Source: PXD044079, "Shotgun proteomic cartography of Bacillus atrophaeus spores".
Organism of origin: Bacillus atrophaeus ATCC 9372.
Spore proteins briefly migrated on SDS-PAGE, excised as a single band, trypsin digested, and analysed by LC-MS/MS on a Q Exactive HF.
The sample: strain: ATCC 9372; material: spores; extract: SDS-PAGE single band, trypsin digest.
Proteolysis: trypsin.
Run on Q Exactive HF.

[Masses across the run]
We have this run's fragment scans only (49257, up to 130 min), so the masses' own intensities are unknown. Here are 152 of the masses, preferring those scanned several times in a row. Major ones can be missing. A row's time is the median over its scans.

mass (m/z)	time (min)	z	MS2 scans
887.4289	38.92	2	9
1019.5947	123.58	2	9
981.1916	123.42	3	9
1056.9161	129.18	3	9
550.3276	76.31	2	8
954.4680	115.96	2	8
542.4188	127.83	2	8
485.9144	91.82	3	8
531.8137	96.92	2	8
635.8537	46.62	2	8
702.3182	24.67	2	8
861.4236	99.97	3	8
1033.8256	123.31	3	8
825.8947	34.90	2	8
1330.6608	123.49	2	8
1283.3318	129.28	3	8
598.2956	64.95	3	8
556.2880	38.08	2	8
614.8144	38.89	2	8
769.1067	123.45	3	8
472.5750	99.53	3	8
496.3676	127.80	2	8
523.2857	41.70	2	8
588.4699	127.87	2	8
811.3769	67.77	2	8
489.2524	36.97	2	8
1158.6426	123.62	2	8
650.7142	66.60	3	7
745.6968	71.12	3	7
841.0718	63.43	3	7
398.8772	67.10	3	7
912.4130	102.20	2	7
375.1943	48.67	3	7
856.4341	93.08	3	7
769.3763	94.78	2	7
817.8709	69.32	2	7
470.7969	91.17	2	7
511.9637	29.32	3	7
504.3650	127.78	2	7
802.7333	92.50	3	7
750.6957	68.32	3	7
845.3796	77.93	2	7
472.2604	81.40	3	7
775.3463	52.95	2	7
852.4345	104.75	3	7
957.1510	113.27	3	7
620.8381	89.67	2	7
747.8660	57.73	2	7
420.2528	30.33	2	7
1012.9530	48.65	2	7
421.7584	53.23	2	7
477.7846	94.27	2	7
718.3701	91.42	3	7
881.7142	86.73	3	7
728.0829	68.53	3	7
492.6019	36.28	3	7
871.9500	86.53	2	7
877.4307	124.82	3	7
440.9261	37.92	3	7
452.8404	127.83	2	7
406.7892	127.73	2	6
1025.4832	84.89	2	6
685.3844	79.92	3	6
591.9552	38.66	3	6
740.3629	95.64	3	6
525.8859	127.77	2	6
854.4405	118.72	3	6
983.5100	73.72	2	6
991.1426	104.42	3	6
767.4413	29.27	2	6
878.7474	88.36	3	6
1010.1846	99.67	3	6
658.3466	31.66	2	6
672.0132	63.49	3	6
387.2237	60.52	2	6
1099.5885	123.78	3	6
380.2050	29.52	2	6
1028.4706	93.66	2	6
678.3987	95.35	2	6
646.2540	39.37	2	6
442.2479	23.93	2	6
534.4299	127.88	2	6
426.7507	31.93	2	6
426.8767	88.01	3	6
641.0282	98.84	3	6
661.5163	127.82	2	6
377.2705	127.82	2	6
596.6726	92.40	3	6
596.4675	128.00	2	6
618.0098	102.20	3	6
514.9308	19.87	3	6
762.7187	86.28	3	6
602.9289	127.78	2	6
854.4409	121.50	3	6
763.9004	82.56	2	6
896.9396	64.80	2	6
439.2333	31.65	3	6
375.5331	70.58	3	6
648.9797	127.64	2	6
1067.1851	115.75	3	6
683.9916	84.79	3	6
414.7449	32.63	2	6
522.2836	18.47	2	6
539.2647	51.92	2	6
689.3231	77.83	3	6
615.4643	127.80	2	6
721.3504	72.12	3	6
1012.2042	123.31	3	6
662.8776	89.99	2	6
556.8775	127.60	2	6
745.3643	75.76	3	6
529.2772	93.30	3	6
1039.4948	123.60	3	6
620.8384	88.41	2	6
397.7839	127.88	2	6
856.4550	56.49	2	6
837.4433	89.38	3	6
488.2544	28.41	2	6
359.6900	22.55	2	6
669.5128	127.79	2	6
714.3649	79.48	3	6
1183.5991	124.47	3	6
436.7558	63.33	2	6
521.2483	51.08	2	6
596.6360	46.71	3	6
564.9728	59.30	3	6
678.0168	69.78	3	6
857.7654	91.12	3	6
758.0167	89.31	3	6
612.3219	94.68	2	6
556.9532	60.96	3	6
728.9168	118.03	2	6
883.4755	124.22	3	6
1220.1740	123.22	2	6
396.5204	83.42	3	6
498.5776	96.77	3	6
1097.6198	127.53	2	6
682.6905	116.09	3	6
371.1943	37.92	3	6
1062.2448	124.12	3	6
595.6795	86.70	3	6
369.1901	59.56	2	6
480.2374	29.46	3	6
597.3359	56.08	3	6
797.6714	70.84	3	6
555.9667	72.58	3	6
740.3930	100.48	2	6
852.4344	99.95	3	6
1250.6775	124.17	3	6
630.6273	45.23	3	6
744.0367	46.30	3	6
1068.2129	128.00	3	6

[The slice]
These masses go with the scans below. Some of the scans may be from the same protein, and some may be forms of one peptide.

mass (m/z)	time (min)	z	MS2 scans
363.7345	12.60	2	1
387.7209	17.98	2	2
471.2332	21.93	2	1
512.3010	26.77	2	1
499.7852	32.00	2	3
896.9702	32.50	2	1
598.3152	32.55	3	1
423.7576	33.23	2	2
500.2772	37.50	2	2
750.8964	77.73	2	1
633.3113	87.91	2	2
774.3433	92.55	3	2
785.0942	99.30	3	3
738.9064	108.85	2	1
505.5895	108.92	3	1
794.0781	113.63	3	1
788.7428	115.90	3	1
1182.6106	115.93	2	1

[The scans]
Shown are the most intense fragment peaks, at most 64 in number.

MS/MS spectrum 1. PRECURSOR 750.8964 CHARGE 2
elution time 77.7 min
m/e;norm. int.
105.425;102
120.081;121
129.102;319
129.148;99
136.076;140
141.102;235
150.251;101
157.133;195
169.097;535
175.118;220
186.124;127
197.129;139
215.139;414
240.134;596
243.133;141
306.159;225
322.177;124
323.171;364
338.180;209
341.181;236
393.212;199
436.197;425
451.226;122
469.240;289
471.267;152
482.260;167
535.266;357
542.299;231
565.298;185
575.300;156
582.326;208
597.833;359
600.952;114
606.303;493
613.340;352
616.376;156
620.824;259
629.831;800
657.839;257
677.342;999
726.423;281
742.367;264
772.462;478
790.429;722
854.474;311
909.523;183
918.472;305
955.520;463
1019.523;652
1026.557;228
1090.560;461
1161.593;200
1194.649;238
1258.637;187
ID: ELPAATQLAAVNM[Oxidation]R [confident, 99%]
Source protein: OxdC1 (BATR1942_09125, A0ABM5LXZ9)
Annotation: internal PA-CO = 141.102, internal PA = 169.097, y1 = 175.118, a2 = 215.139, internal PAA = 240.134, b2 = 243.133, b3-H2O = 322.177, internal PAAT = 341.181, b4-H2O = 393.212, y3 = 436.197, y8-NH3++ = 451.226, internal PAATQ = 469.240, y4-CH4SO = 471.267, b5 = 482.260, y4 = 535.266, y5-CH4SO = 542.299, b6-H2O = 565.298, internal PAATQL = 582.326, y12-CH4SO++ = 597.833, y5 = 606.303, y6-CH4SO = 613.340, y12-H2O++ = 620.824, y12++ = 629.831, y6 = 677.342, y7-CH4SO = 726.423, y7 = 790.429, y8 = 918.472, y9 = 1019.523, y10 = 1090.560, y11 = 1161.593, y12-CH4SO = 1194.649, y12 = 1258.637

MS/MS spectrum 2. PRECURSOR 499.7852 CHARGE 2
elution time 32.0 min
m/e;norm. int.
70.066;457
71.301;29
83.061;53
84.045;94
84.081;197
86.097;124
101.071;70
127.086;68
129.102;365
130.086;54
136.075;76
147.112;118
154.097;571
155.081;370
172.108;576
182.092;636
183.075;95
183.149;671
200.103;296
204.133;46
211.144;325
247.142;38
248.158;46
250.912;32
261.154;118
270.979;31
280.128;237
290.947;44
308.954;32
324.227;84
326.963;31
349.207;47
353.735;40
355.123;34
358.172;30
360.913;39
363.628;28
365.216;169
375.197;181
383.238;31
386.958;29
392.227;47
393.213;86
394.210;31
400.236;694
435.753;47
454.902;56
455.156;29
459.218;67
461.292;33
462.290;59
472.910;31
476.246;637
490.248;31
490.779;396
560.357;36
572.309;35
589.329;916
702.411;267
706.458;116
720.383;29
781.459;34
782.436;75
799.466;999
ID: QAPIITNGGK [confident, 99%]
Source protein: OxdC1 (BATR1942_09125, A0ABM5LXZ9)
Annotation: imm P = 70.066, imm Q-NH3 = 84.045, imm K-NH3 = 84.081, imm L/I = 86.097, a1 = 101.071, y1-H2O = 129.102, y1-NH3 = 130.086, y1 = 147.112, a2 = 172.108, b2-H2O = 182.092, b2-NH3 = 183.075, internal PI-CO = 183.149, b2 = 200.103, y2 = 204.133, internal PI = 211.144, y3 = 261.154, b3-NH3 = 280.128, internal PII = 324.227, y4-NH3 = 358.172, y4 = 375.197, b4-H2O = 392.227, b4-NH3 = 393.213, y8++ = 400.236, y9++ = 435.753, y5-NH3 = 459.218, y5 = 476.246, prec-H2O++ = 490.779, y6-NH3 = 572.309, y6 = 589.329, y7 = 702.411, y8-H2O = 781.459, y8-NH3 = 782.436, y8 = 799.466

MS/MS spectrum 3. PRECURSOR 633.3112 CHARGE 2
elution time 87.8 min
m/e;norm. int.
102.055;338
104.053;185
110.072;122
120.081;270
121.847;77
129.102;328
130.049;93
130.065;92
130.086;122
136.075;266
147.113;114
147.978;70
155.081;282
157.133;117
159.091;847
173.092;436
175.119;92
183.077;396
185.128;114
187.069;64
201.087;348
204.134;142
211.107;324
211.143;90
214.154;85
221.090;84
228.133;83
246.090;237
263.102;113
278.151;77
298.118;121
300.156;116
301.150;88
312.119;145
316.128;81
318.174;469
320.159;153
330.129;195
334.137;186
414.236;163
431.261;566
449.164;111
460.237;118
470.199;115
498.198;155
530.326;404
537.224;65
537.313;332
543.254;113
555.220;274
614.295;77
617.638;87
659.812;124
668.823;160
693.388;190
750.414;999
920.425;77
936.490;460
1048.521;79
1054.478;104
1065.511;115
ID: EAEWGYVLNGK [confident, 99%]
Source protein: OxdC1 (BATR1942_09125, A0ABM5LXZ9)
Annotation: a1 = 102.055, y1-H2O = 129.102, y1-NH3 = 130.086, imm Y = 136.075, y1 = 147.113, imm W = 159.091, a2 = 173.092, b2-H2O = 183.077, b2 = 201.087, y2 = 204.134, internal GY = 221.090, internal LN = 228.133, internal EW-H2O = 298.118, y3-NH3 = 301.150, b3-H2O = 312.119, internal EW = 316.128, y3 = 318.174, internal GYV = 320.159, b3 = 330.129, y4-NH3 = 414.236, y4 = 431.261, y8-NH3++ = 460.237, b4-H2O = 498.198, y5 = 530.326, b5-H2O = 555.220, y6 = 693.388, y7 = 750.414, y8 = 936.490, y9-NH3 = 1048.521

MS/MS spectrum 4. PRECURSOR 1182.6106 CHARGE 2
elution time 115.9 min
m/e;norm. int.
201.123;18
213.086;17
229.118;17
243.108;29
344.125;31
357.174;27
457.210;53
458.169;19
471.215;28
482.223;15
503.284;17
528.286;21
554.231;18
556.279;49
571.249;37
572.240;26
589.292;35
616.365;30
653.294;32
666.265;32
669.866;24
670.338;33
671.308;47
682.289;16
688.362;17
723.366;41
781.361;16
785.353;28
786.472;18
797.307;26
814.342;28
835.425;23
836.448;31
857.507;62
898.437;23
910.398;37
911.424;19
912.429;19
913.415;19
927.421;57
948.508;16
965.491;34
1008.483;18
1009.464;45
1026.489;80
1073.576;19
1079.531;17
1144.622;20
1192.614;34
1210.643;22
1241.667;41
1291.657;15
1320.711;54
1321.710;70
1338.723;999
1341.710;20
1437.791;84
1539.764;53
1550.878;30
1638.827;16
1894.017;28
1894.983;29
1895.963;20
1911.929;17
ID: DLQNPDMLVPPATDAGIIENLK [confident, 99%]
Source protein: OxdC1 (BATR1942_09125, A0ABM5LXZ9)
Annotation: a2 = 201.123, internal PD = 213.086, b2 = 229.118, internal QN = 243.108, internal PDM = 344.125, b3 = 357.174, internal PDML = 457.210, internal NPDM = 458.169, b4 = 471.215, internal PPATD = 482.223, y4 = 503.284, internal PDMLV = 556.279, y5 = 616.365, b6-NH3 = 666.265, y13++ = 669.866, y7 = 786.472, b7-NH3 = 797.307, b7 = 814.342, y8 = 857.507, b8-NH3 = 910.398, b8 = 927.421, b9-H2O = 1008.483, b9-NH3 = 1009.464, b9 = 1026.489, y10 = 1073.576, y11 = 1144.622, y12 = 1241.667, y13-H2O = 1320.711, y13-NH3 = 1321.710, y13 = 1338.723, y14 = 1437.791, y15 = 1550.878

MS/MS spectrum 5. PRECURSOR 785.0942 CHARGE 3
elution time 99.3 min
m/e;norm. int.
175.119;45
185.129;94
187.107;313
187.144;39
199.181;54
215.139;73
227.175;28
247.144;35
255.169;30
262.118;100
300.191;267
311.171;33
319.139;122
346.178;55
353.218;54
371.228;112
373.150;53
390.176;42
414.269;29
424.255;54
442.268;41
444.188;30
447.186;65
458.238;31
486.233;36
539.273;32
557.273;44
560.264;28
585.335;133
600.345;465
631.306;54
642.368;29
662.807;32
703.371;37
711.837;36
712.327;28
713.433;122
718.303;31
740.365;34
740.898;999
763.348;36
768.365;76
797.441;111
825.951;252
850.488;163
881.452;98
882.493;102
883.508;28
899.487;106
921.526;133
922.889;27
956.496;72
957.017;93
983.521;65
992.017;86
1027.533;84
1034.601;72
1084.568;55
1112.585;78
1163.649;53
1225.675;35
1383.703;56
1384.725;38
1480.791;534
ID: SVLAANFGIPGYELAHIPAKER [confident, 99%]
Source protein: OxdC1 (BATR1942_09125, A0ABM5LXZ9)
Annotation: y1 = 175.119, internal LA = 185.129, b2 = 187.107, internal NF = 262.118, b3 = 300.191, internal NFG = 319.139, b4-H2O = 353.218, b4 = 371.228, internal ANFG = 390.176, a5 = 414.269, b5-H2O = 424.255, b5 = 442.268, internal PGYE = 447.186, b6-NH3 = 539.273, y5 = 600.345, internal PGYELA = 631.306, b7 = 703.371, y6 = 713.433, y13++ = 740.898, y14++ = 797.441, y15++ = 825.951, y7 = 850.488, y16++ = 899.487, y8 = 921.526, y17++ = 956.496, y18-NH3++ = 983.521, y18++ = 992.017, y19++ = 1027.533, y9 = 1034.601, y10 = 1163.649, y13 = 1480.791

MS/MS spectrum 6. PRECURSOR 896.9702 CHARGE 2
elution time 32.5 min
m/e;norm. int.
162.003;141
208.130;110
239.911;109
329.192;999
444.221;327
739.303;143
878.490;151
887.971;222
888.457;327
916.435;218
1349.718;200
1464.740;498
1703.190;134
ID: IPQPIRGDKGATDDGPR [possible, 60%]
Source protein: OxdC1 (BATR1942_09125, A0ABM5LXZ9), if the peptide is right
Annotation: y3 = 329.192, y4 = 444.221, prec-H2O++ = 887.971, prec-NH3++ = 888.457, y9 = 916.435, b13 = 1349.718, b14 = 1464.740

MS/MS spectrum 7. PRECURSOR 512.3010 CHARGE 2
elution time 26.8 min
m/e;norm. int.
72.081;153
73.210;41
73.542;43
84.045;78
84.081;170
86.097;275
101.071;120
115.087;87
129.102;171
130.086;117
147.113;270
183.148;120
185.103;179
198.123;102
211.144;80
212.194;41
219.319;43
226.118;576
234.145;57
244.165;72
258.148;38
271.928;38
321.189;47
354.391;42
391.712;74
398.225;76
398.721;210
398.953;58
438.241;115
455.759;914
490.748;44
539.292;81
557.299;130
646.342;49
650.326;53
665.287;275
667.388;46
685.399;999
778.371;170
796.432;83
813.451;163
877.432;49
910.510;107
ID: IPQPIRGDK [confident, 99%]
Source protein: OxdC1 (BATR1942_09125, A0ABM5LXZ9)
Annotation: imm Q-NH3 = 84.045, imm K-NH3 = 84.081, imm L/I = 86.097, imm Q = 101.071, y1-H2O = 129.102, y1-NH3 = 130.086, y1 = 147.113, a2 = 183.148, internal PQ-CO = 198.123, b2 = 211.144, internal PQ = 226.118, b3-H2O = 321.189, y7-H2O++ = 398.225, y7-NH3++ = 398.721, y8++ = 455.759, internal PIRGD = 539.292, y6-H2O = 667.388, y6 = 685.399, y7-NH3 = 796.432, y7 = 813.451, y8 = 910.510

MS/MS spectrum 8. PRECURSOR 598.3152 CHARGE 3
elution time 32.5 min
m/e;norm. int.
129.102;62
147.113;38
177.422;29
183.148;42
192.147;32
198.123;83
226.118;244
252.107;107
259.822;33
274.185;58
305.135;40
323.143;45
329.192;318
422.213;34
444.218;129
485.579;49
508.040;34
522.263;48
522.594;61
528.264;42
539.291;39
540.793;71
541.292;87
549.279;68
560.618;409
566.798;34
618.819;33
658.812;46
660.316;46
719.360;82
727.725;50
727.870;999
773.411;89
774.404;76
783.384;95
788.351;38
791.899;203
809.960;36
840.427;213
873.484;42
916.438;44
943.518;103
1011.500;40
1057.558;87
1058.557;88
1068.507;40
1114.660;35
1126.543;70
ID: IPQPIRGDKGATDDGPR [probable, 90%]
Source protein: OxdC1 (BATR1942_09125, A0ABM5LXZ9)
Annotation: a2 = 183.148, internal PQ-CO = 198.123, internal PQ = 226.118, y3 = 329.192, y4 = 444.218, y14+++ = 485.579, y15+++ = 528.264, internal PIRGD = 539.291, y16+++ = 560.618, y14-NH3++ = 719.360, y14++ = 727.870, y15-NH3++ = 783.384, y8 = 788.351, y15++ = 791.899, y16++ = 840.427, y9 = 916.438
Likely co-fragmented peptide: HNAVIEGAEVR, 2+, precursor 597.81. Ions: b2 = 252.107, y2 = 274.185, b3 = 323.143, b4 = 422.213, y7 = 773.411, y9 = 943.518, y10 = 1057.558

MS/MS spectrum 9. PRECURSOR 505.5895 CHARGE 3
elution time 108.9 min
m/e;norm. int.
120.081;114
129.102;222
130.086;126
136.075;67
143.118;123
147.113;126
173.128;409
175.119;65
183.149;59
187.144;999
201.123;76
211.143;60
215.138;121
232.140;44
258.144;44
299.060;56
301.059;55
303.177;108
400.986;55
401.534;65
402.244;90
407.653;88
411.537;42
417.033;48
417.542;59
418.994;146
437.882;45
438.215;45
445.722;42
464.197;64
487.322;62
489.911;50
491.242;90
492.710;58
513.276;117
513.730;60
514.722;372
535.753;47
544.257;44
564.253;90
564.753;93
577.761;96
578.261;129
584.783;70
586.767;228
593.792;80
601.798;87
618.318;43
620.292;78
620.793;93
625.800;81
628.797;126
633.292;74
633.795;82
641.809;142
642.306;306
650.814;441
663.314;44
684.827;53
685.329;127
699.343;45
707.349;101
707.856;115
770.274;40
ID: TLNVGAAFTDVLQK with a calcium ion in place of two protons (+37.947 Da) (unlocalised) [possible, 40%]
Source protein: OxdC1 (BATR1942_09125, A0ABM5LXZ9), if the peptide is right
Annotation: imm F = 120.081, y1-H2O = 129.102, y1-NH3 = 130.086, y1 = 147.113, a2 = 187.144, b2 = 215.138, y2-NH3 = 258.144, y4 = 487.322, y10++ = 544.257, y11-H2O++ = 584.783, y11++ = 593.792, y12-H2O++ = 641.809, y12++ = 650.814, y13++ = 707.349, y13++ M+1 = 707.856

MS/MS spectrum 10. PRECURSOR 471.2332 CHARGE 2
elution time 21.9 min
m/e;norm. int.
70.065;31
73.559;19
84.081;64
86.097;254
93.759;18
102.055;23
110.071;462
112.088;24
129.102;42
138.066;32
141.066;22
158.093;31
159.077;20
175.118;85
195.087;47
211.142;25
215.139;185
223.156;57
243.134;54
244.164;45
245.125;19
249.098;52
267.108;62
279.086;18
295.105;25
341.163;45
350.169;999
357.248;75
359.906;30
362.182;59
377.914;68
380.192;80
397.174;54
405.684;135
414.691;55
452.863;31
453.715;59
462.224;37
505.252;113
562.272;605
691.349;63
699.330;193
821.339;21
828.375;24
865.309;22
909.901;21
ID: LEHGGWSR [confident, 99%]
Source protein: OxdC1 (BATR1942_09125, A0ABM5LXZ9)
Annotation: imm L/I = 86.097, imm E = 102.055, imm H = 110.071, imm R-NH3 = 112.088, y1-NH3 = 158.093, y1 = 175.118, internal HG = 195.087, a2 = 215.139, b2 = 243.134, y2-NH3 = 245.125, internal EH-H2O = 249.098, internal EH = 267.108, y6-H2O++ = 341.163, y6++ = 350.169, b3-H2O = 362.182, b3 = 380.192, y7-H2O++ = 405.684, y7++ = 414.691, prec-H2O++ = 462.224, y4 = 505.252, y5 = 562.272, y6 = 699.330, y7 = 828.375

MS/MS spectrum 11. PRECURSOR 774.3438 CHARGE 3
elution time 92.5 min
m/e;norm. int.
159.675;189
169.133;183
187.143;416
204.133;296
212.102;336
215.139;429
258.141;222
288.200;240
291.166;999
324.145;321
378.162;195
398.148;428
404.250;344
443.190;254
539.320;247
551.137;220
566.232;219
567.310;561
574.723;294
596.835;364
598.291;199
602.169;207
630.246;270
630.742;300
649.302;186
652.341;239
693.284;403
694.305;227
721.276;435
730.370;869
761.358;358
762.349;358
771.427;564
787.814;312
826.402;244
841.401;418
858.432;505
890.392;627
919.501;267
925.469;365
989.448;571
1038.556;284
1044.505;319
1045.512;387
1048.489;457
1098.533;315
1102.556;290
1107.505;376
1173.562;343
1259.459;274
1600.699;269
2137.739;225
ID: EMHWHPNTDEWQYYISGK [confident, 99%]
Source protein: OxdC1 (BATR1942_09125, A0ABM5LXZ9)
Annotation: y2 = 204.133, internal ISG = 258.141, y3 = 291.166, b3 = 398.148, y4 = 404.250, y5 = 567.310, b9++ = 574.723, b10-H2O++ = 630.246, b10-NH3++ = 630.742, a5 = 693.284, b5 = 721.276, y6 = 730.370, b12-NH3++ = 787.814, y7-NH3 = 841.401, y7 = 858.432, y8 = 1044.505, y8 M+1 = 1045.512, y9 = 1173.562, b10-H2O = 1259.459, y13 = 1600.699

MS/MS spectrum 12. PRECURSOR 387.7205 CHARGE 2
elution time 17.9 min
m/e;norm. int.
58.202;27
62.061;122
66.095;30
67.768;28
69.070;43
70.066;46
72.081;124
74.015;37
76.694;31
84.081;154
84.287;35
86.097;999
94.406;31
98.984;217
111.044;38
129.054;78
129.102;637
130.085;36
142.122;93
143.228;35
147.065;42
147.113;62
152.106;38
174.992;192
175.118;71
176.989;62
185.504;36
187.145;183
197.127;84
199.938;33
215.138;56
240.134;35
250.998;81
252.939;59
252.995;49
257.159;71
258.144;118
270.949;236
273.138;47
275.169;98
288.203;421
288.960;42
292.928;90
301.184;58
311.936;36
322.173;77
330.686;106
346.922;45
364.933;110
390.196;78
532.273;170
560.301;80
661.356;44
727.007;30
ID: ITAVDQK [confident, 99%]
Source protein: OxdC1 (BATR1942_09125, A0ABM5LXZ9)
Annotation: imm V = 72.081, imm K-NH3 = 84.081, imm L/I = 86.097, y1-H2O = 129.102, y1-NH3 = 130.085, y1 = 147.113, a2 = 187.145, b2-H2O = 197.127, b2 = 215.138, y2-H2O = 257.159, y2-NH3 = 258.144, y2 = 275.169, y6-H2O++ = 322.173, y3 = 390.196, y5 = 560.301, y6 = 661.356

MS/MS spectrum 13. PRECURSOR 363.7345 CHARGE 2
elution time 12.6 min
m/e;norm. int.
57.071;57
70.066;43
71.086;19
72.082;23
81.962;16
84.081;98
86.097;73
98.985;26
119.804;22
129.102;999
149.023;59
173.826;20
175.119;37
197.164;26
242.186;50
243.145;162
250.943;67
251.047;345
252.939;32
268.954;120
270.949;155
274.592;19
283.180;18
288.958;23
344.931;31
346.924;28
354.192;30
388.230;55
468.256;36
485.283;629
ID: LKPGGVR [probable, 95%]
Source protein: OxdC1 (BATR1942_09125, A0ABM5LXZ9)
Annotation: imm P = 70.066, imm V = 72.082, imm K-NH3 = 84.081, imm L/I = 86.097, y1 = 175.119, b2 = 242.186, y5++ = 243.145, y4 = 388.230, y5-NH3 = 468.256, y5 = 485.283

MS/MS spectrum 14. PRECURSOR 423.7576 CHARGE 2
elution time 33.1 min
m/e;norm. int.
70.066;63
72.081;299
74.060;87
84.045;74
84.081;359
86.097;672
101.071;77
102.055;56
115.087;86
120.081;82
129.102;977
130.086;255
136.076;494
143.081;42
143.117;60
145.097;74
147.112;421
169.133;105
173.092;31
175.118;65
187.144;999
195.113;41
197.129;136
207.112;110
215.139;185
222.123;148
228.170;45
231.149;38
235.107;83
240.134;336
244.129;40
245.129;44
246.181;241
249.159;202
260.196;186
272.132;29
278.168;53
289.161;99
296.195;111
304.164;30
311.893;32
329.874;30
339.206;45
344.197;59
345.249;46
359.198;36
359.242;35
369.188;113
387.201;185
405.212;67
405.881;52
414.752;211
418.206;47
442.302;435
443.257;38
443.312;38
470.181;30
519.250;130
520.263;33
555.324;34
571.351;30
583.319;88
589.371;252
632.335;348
ID: EKFPVVK [confident, 99%]
Source protein: OxdC1 (BATR1942_09125, A0ABM5LXZ9)
Annotation: imm P = 70.066, imm V = 72.081, imm E-H2O = 84.045, imm K-NH3 = 84.081, a1 = 102.055, imm F = 120.081, y1-H2O = 129.102, y1-NH3 = 130.086, y1 = 147.112, y2-H2O = 228.170, b2-H2O = 240.134, y2 = 246.181, internal PVV = 296.195, internal FPV = 344.197, y3 = 345.249, b3-H2O = 387.201, b3 = 405.212, prec-H2O++ = 414.752, y4 = 442.302, b5-H2O = 583.319, y5 = 589.371

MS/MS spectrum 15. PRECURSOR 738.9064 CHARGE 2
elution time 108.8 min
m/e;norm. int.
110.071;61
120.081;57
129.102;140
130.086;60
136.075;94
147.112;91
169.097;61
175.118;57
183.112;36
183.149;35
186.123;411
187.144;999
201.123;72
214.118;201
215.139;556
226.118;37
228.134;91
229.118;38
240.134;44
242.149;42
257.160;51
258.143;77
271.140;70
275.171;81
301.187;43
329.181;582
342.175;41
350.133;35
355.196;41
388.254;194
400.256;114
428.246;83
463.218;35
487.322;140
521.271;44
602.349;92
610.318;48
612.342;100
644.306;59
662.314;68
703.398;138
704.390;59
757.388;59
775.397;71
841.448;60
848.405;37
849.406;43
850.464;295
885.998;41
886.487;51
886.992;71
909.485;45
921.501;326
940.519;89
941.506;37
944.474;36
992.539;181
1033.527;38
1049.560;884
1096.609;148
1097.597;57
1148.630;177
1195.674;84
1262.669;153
ID: TLNVGAAFTDVLQK [confident, 99%]
Source protein: OxdC1 (BATR1942_09125, A0ABM5LXZ9)
Annotation: imm F = 120.081, y1-H2O = 129.102, y1-NH3 = 130.086, y1 = 147.112, internal NV-CO = 186.123, a2 = 187.144, internal NV = 214.118, b2 = 215.139, internal LN = 228.134, internal LQ = 242.149, y2-H2O = 257.160, y2-NH3 = 258.143, internal NVG = 271.140, y2 = 275.171, a3 = 301.187, b3 = 329.181, internal NVGA = 342.175, y3 = 388.254, a4 = 400.256, b4 = 428.246, internal FTDV = 463.218, y4 = 487.322, y5 = 602.349, b7-NH3 = 610.318, y6 = 703.398, b8-NH3 = 757.388, y7 = 850.464, y8 = 921.501, y9 = 992.539, y10 = 1049.560, y11 = 1148.630, y12 = 1262.669
Likely co-fragmented peptide: TLIDEGYEVVGVVTQPDRPK, 3+, precursor 739.06. Ions: y5 = 612.342, y7 = 841.448, y8 = 940.519, y10 = 1096.609, y11 = 1195.674

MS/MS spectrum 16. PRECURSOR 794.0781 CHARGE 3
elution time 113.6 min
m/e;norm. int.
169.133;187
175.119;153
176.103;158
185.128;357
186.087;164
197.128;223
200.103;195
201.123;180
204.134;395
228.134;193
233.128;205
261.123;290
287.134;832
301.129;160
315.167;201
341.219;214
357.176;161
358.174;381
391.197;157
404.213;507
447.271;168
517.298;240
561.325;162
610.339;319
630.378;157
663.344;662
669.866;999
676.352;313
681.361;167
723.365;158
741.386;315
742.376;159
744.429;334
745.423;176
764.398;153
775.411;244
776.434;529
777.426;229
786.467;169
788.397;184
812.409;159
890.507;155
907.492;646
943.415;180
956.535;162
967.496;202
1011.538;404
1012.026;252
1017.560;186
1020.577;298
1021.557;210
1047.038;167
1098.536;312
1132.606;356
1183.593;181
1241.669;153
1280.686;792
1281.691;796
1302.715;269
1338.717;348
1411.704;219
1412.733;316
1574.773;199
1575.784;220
Compared with scan 4, the neutral mass is about 16.01 Da heavier. Shared peaks include that scan's b3, y7, y12, y13 and y13++. Moved by the same mass: scan 4's b8 to 943.415.
ID: DLQNPDM[Oxidation]LVPPATDAGIIENLK [possible, 60%]
Source protein: OxdC1 (BATR1942_09125, A0ABM5LXZ9), if the peptide is right
Annotation: a2 = 201.123, b3 = 357.176, y13++ = 669.866, y7 = 786.467, prec-NH3+++ = 788.397, b8 = 943.415, y12 = 1241.669, y13 = 1338.717

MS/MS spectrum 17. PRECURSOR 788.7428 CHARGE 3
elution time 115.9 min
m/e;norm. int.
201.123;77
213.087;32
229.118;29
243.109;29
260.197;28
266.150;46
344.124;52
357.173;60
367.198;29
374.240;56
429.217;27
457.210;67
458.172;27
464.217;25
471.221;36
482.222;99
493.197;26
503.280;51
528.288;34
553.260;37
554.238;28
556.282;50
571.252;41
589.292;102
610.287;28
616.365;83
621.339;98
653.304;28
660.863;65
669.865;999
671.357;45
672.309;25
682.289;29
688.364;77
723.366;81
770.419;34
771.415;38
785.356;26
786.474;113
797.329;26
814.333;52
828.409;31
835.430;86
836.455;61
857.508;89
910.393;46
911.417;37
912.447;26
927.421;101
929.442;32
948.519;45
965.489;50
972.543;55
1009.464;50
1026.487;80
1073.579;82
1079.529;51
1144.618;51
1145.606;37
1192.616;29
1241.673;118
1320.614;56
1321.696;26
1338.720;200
The same neutral mass as scan 4, at another charge and at about the same time. The peaks in common include that scan's y5, y7, y8, y10, y11, y12, y13 and y13++.
ID: DLQNPDMLVPPATDAGIIENLK [confident, 99%]
Source protein: OxdC1 (BATR1942_09125, A0ABM5LXZ9)
Annotation: a2 = 201.123, internal PD = 213.087, b2 = 229.118, internal QN = 243.109, y2 = 260.197, internal PPA = 266.150, internal PDM = 344.124, b3 = 357.173, internal PPAT = 367.198, y3 = 374.240, internal PDML = 457.210, internal NPDM = 458.172, b4 = 471.221, internal PPATD = 482.222, y4 = 503.280, y10-H2O++ = 528.288, internal PPATDA = 553.260, internal PDMLV = 556.282, y5 = 616.365, y12++ = 621.339, y13-H2O++ = 660.863, y13++ = 669.865, y7 = 786.474, b7 = 814.333, y8 = 857.508, b8-NH3 = 910.393, b8 = 927.421, y9 = 972.543, b9-NH3 = 1009.464, b9 = 1026.487, y10 = 1073.579, y11 = 1144.618, y12 = 1241.673, y13-NH3 = 1321.696, y13 = 1338.720
Likely co-fragmented peptide: LAAEAGDTVTFEDVLFVGGDNVK, 3+, precursor 789.73. Ions: y6 = 589.292, y7 = 688.364, b9 = 828.409, y8 = 835.430, y9 = 948.519

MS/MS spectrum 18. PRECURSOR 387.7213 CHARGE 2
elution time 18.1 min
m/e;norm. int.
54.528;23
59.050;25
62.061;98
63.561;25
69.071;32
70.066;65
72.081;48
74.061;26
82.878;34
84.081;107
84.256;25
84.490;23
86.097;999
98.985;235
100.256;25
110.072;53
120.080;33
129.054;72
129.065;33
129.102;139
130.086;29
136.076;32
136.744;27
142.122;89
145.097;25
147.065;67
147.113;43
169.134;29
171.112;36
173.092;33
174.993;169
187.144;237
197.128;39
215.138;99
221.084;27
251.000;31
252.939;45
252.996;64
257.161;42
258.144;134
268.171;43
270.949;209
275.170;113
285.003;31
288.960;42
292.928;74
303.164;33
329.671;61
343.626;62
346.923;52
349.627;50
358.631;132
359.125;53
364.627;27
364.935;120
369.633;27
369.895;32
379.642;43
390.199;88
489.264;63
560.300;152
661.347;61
Same precursor as scan 12 and at about the same time. Shared peaks include scan 12's b2, y1, y2, y3, y5 and y6.
ID: ITAVDQK [confident, 99%]
Source protein: OxdC1 (BATR1942_09125, A0ABM5LXZ9)
Annotation: imm V = 72.081, imm T = 74.061, imm K-NH3 = 84.081, imm L/I = 86.097, y1-H2O = 129.102, y1-NH3 = 130.086, internal TA-CO = 145.097, y1 = 147.113, internal AV = 171.112, internal TA = 173.092, a2 = 187.144, b2-H2O = 197.128, b2 = 215.138, y2-H2O = 257.161, y2-NH3 = 258.144, y2 = 275.170, y3 = 390.199, y4 = 489.264, y5 = 560.300, y6 = 661.347

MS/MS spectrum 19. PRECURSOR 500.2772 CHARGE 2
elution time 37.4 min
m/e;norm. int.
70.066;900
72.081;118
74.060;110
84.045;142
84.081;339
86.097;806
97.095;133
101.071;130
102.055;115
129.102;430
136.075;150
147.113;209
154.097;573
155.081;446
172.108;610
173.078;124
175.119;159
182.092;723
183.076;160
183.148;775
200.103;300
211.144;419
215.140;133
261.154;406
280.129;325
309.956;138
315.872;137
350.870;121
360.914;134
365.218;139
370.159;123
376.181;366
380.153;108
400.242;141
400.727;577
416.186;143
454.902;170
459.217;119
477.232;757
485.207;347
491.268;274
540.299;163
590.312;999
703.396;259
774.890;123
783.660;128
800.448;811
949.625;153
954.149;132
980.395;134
Relative to scan 2, the neutral mass is about 0.98 Da heavier. Recurring here: scan 2's b2, y1 and y3. Moved by the same mass: that scan's y4 to 376.181, y5 to 477.232, y6 to 590.312, y7 to 703.396, y8 to 800.448.
ID: QAPIITN[Deamidated]GGK [confident, 99%]
Source protein: OxdC1 (BATR1942_09125, A0ABM5LXZ9)
Annotation: imm P = 70.066, imm T = 74.060, imm Q-NH3 = 84.045, imm K-NH3 = 84.081, imm L/I = 86.097, a1 = 101.071, y1-H2O = 129.102, y1 = 147.113, a2 = 172.108, b2-H2O = 182.092, b2-NH3 = 183.076, internal PI-CO = 183.148, b2 = 200.103, internal PI = 211.144, internal IT = 215.140, y3 = 261.154, b3-NH3 = 280.129, y4 = 376.181, y8++ = 400.727, y5-H2O = 459.217, y5 = 477.232, prec-H2O++ = 491.268, internal PIITN[Deamidated] = 540.299, y6 = 590.312, y7 = 703.396, y8 = 800.448

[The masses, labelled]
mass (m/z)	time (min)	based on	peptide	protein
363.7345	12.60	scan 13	LKPGGVR	OxdC1 (A0ABM5LXZ9)
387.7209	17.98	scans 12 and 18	ITAVDQK	OxdC1 (A0ABM5LXZ9)
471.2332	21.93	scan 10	LEHGGWSR	OxdC1 (A0ABM5LXZ9)
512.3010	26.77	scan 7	IPQPIRGDK	OxdC1 (A0ABM5LXZ9)
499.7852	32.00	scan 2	QAPIITNGGK	OxdC1 (A0ABM5LXZ9)
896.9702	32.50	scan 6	IPQPIRGDKGATDDGPR (uncertain)	OxdC1 (A0ABM5LXZ9), if the peptide is right
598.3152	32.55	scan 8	IPQPIRGDKGATDDGPR	OxdC1 (A0ABM5LXZ9)
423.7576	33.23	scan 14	EKFPVVK	OxdC1 (A0ABM5LXZ9)
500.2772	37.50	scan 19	QAPIITN[Deamidated]GGK	OxdC1 (A0ABM5LXZ9)
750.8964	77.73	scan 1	ELPAATQLAAVNM[Oxidation]R	OxdC1 (A0ABM5LXZ9)
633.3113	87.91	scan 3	EAEWGYVLNGK	OxdC1 (A0ABM5LXZ9)
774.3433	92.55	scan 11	EMHWHPNTDEWQYYISGK	OxdC1 (A0ABM5LXZ9)
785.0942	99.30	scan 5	SVLAANFGIPGYELAHIPAKER	OxdC1 (A0ABM5LXZ9)
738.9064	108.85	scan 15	TLNVGAAFTDVLQK	OxdC1 (A0ABM5LXZ9)
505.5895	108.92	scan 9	TLNVGAAFTDVLQK and a calcium ion in place of two protons (+37.947 Da), position not fixed by the fragments (only a guess)	OxdC1 (A0ABM5LXZ9), if the peptide is right
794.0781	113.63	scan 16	DLQNPDM[Oxidation]LVPPATDAGIIENLK (uncertain)	OxdC1 (A0ABM5LXZ9), if the peptide is right
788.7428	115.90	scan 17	DLQNPDMLVPPATDAGIIENLK	OxdC1 (A0ABM5LXZ9)
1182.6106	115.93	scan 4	DLQNPDMLVPPATDAGIIENLK	OxdC1 (A0ABM5LXZ9)

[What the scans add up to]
- Scans 1, 2, 3, 4, 5, 7, 8, 10, 11, 12, 13, 14, 15, 17, 18 and 19: 13 peptides of OxdC1 (BATR1942_09125, A0ABM5LXZ9). These scans cover residues 13-29, 34-55, 65-72, 78-98, 105-115, 118-124, 184-205, 239-248, 277-294 and 366-386 of its 390 residues. Scans 6, 9 and 16 may belong here too.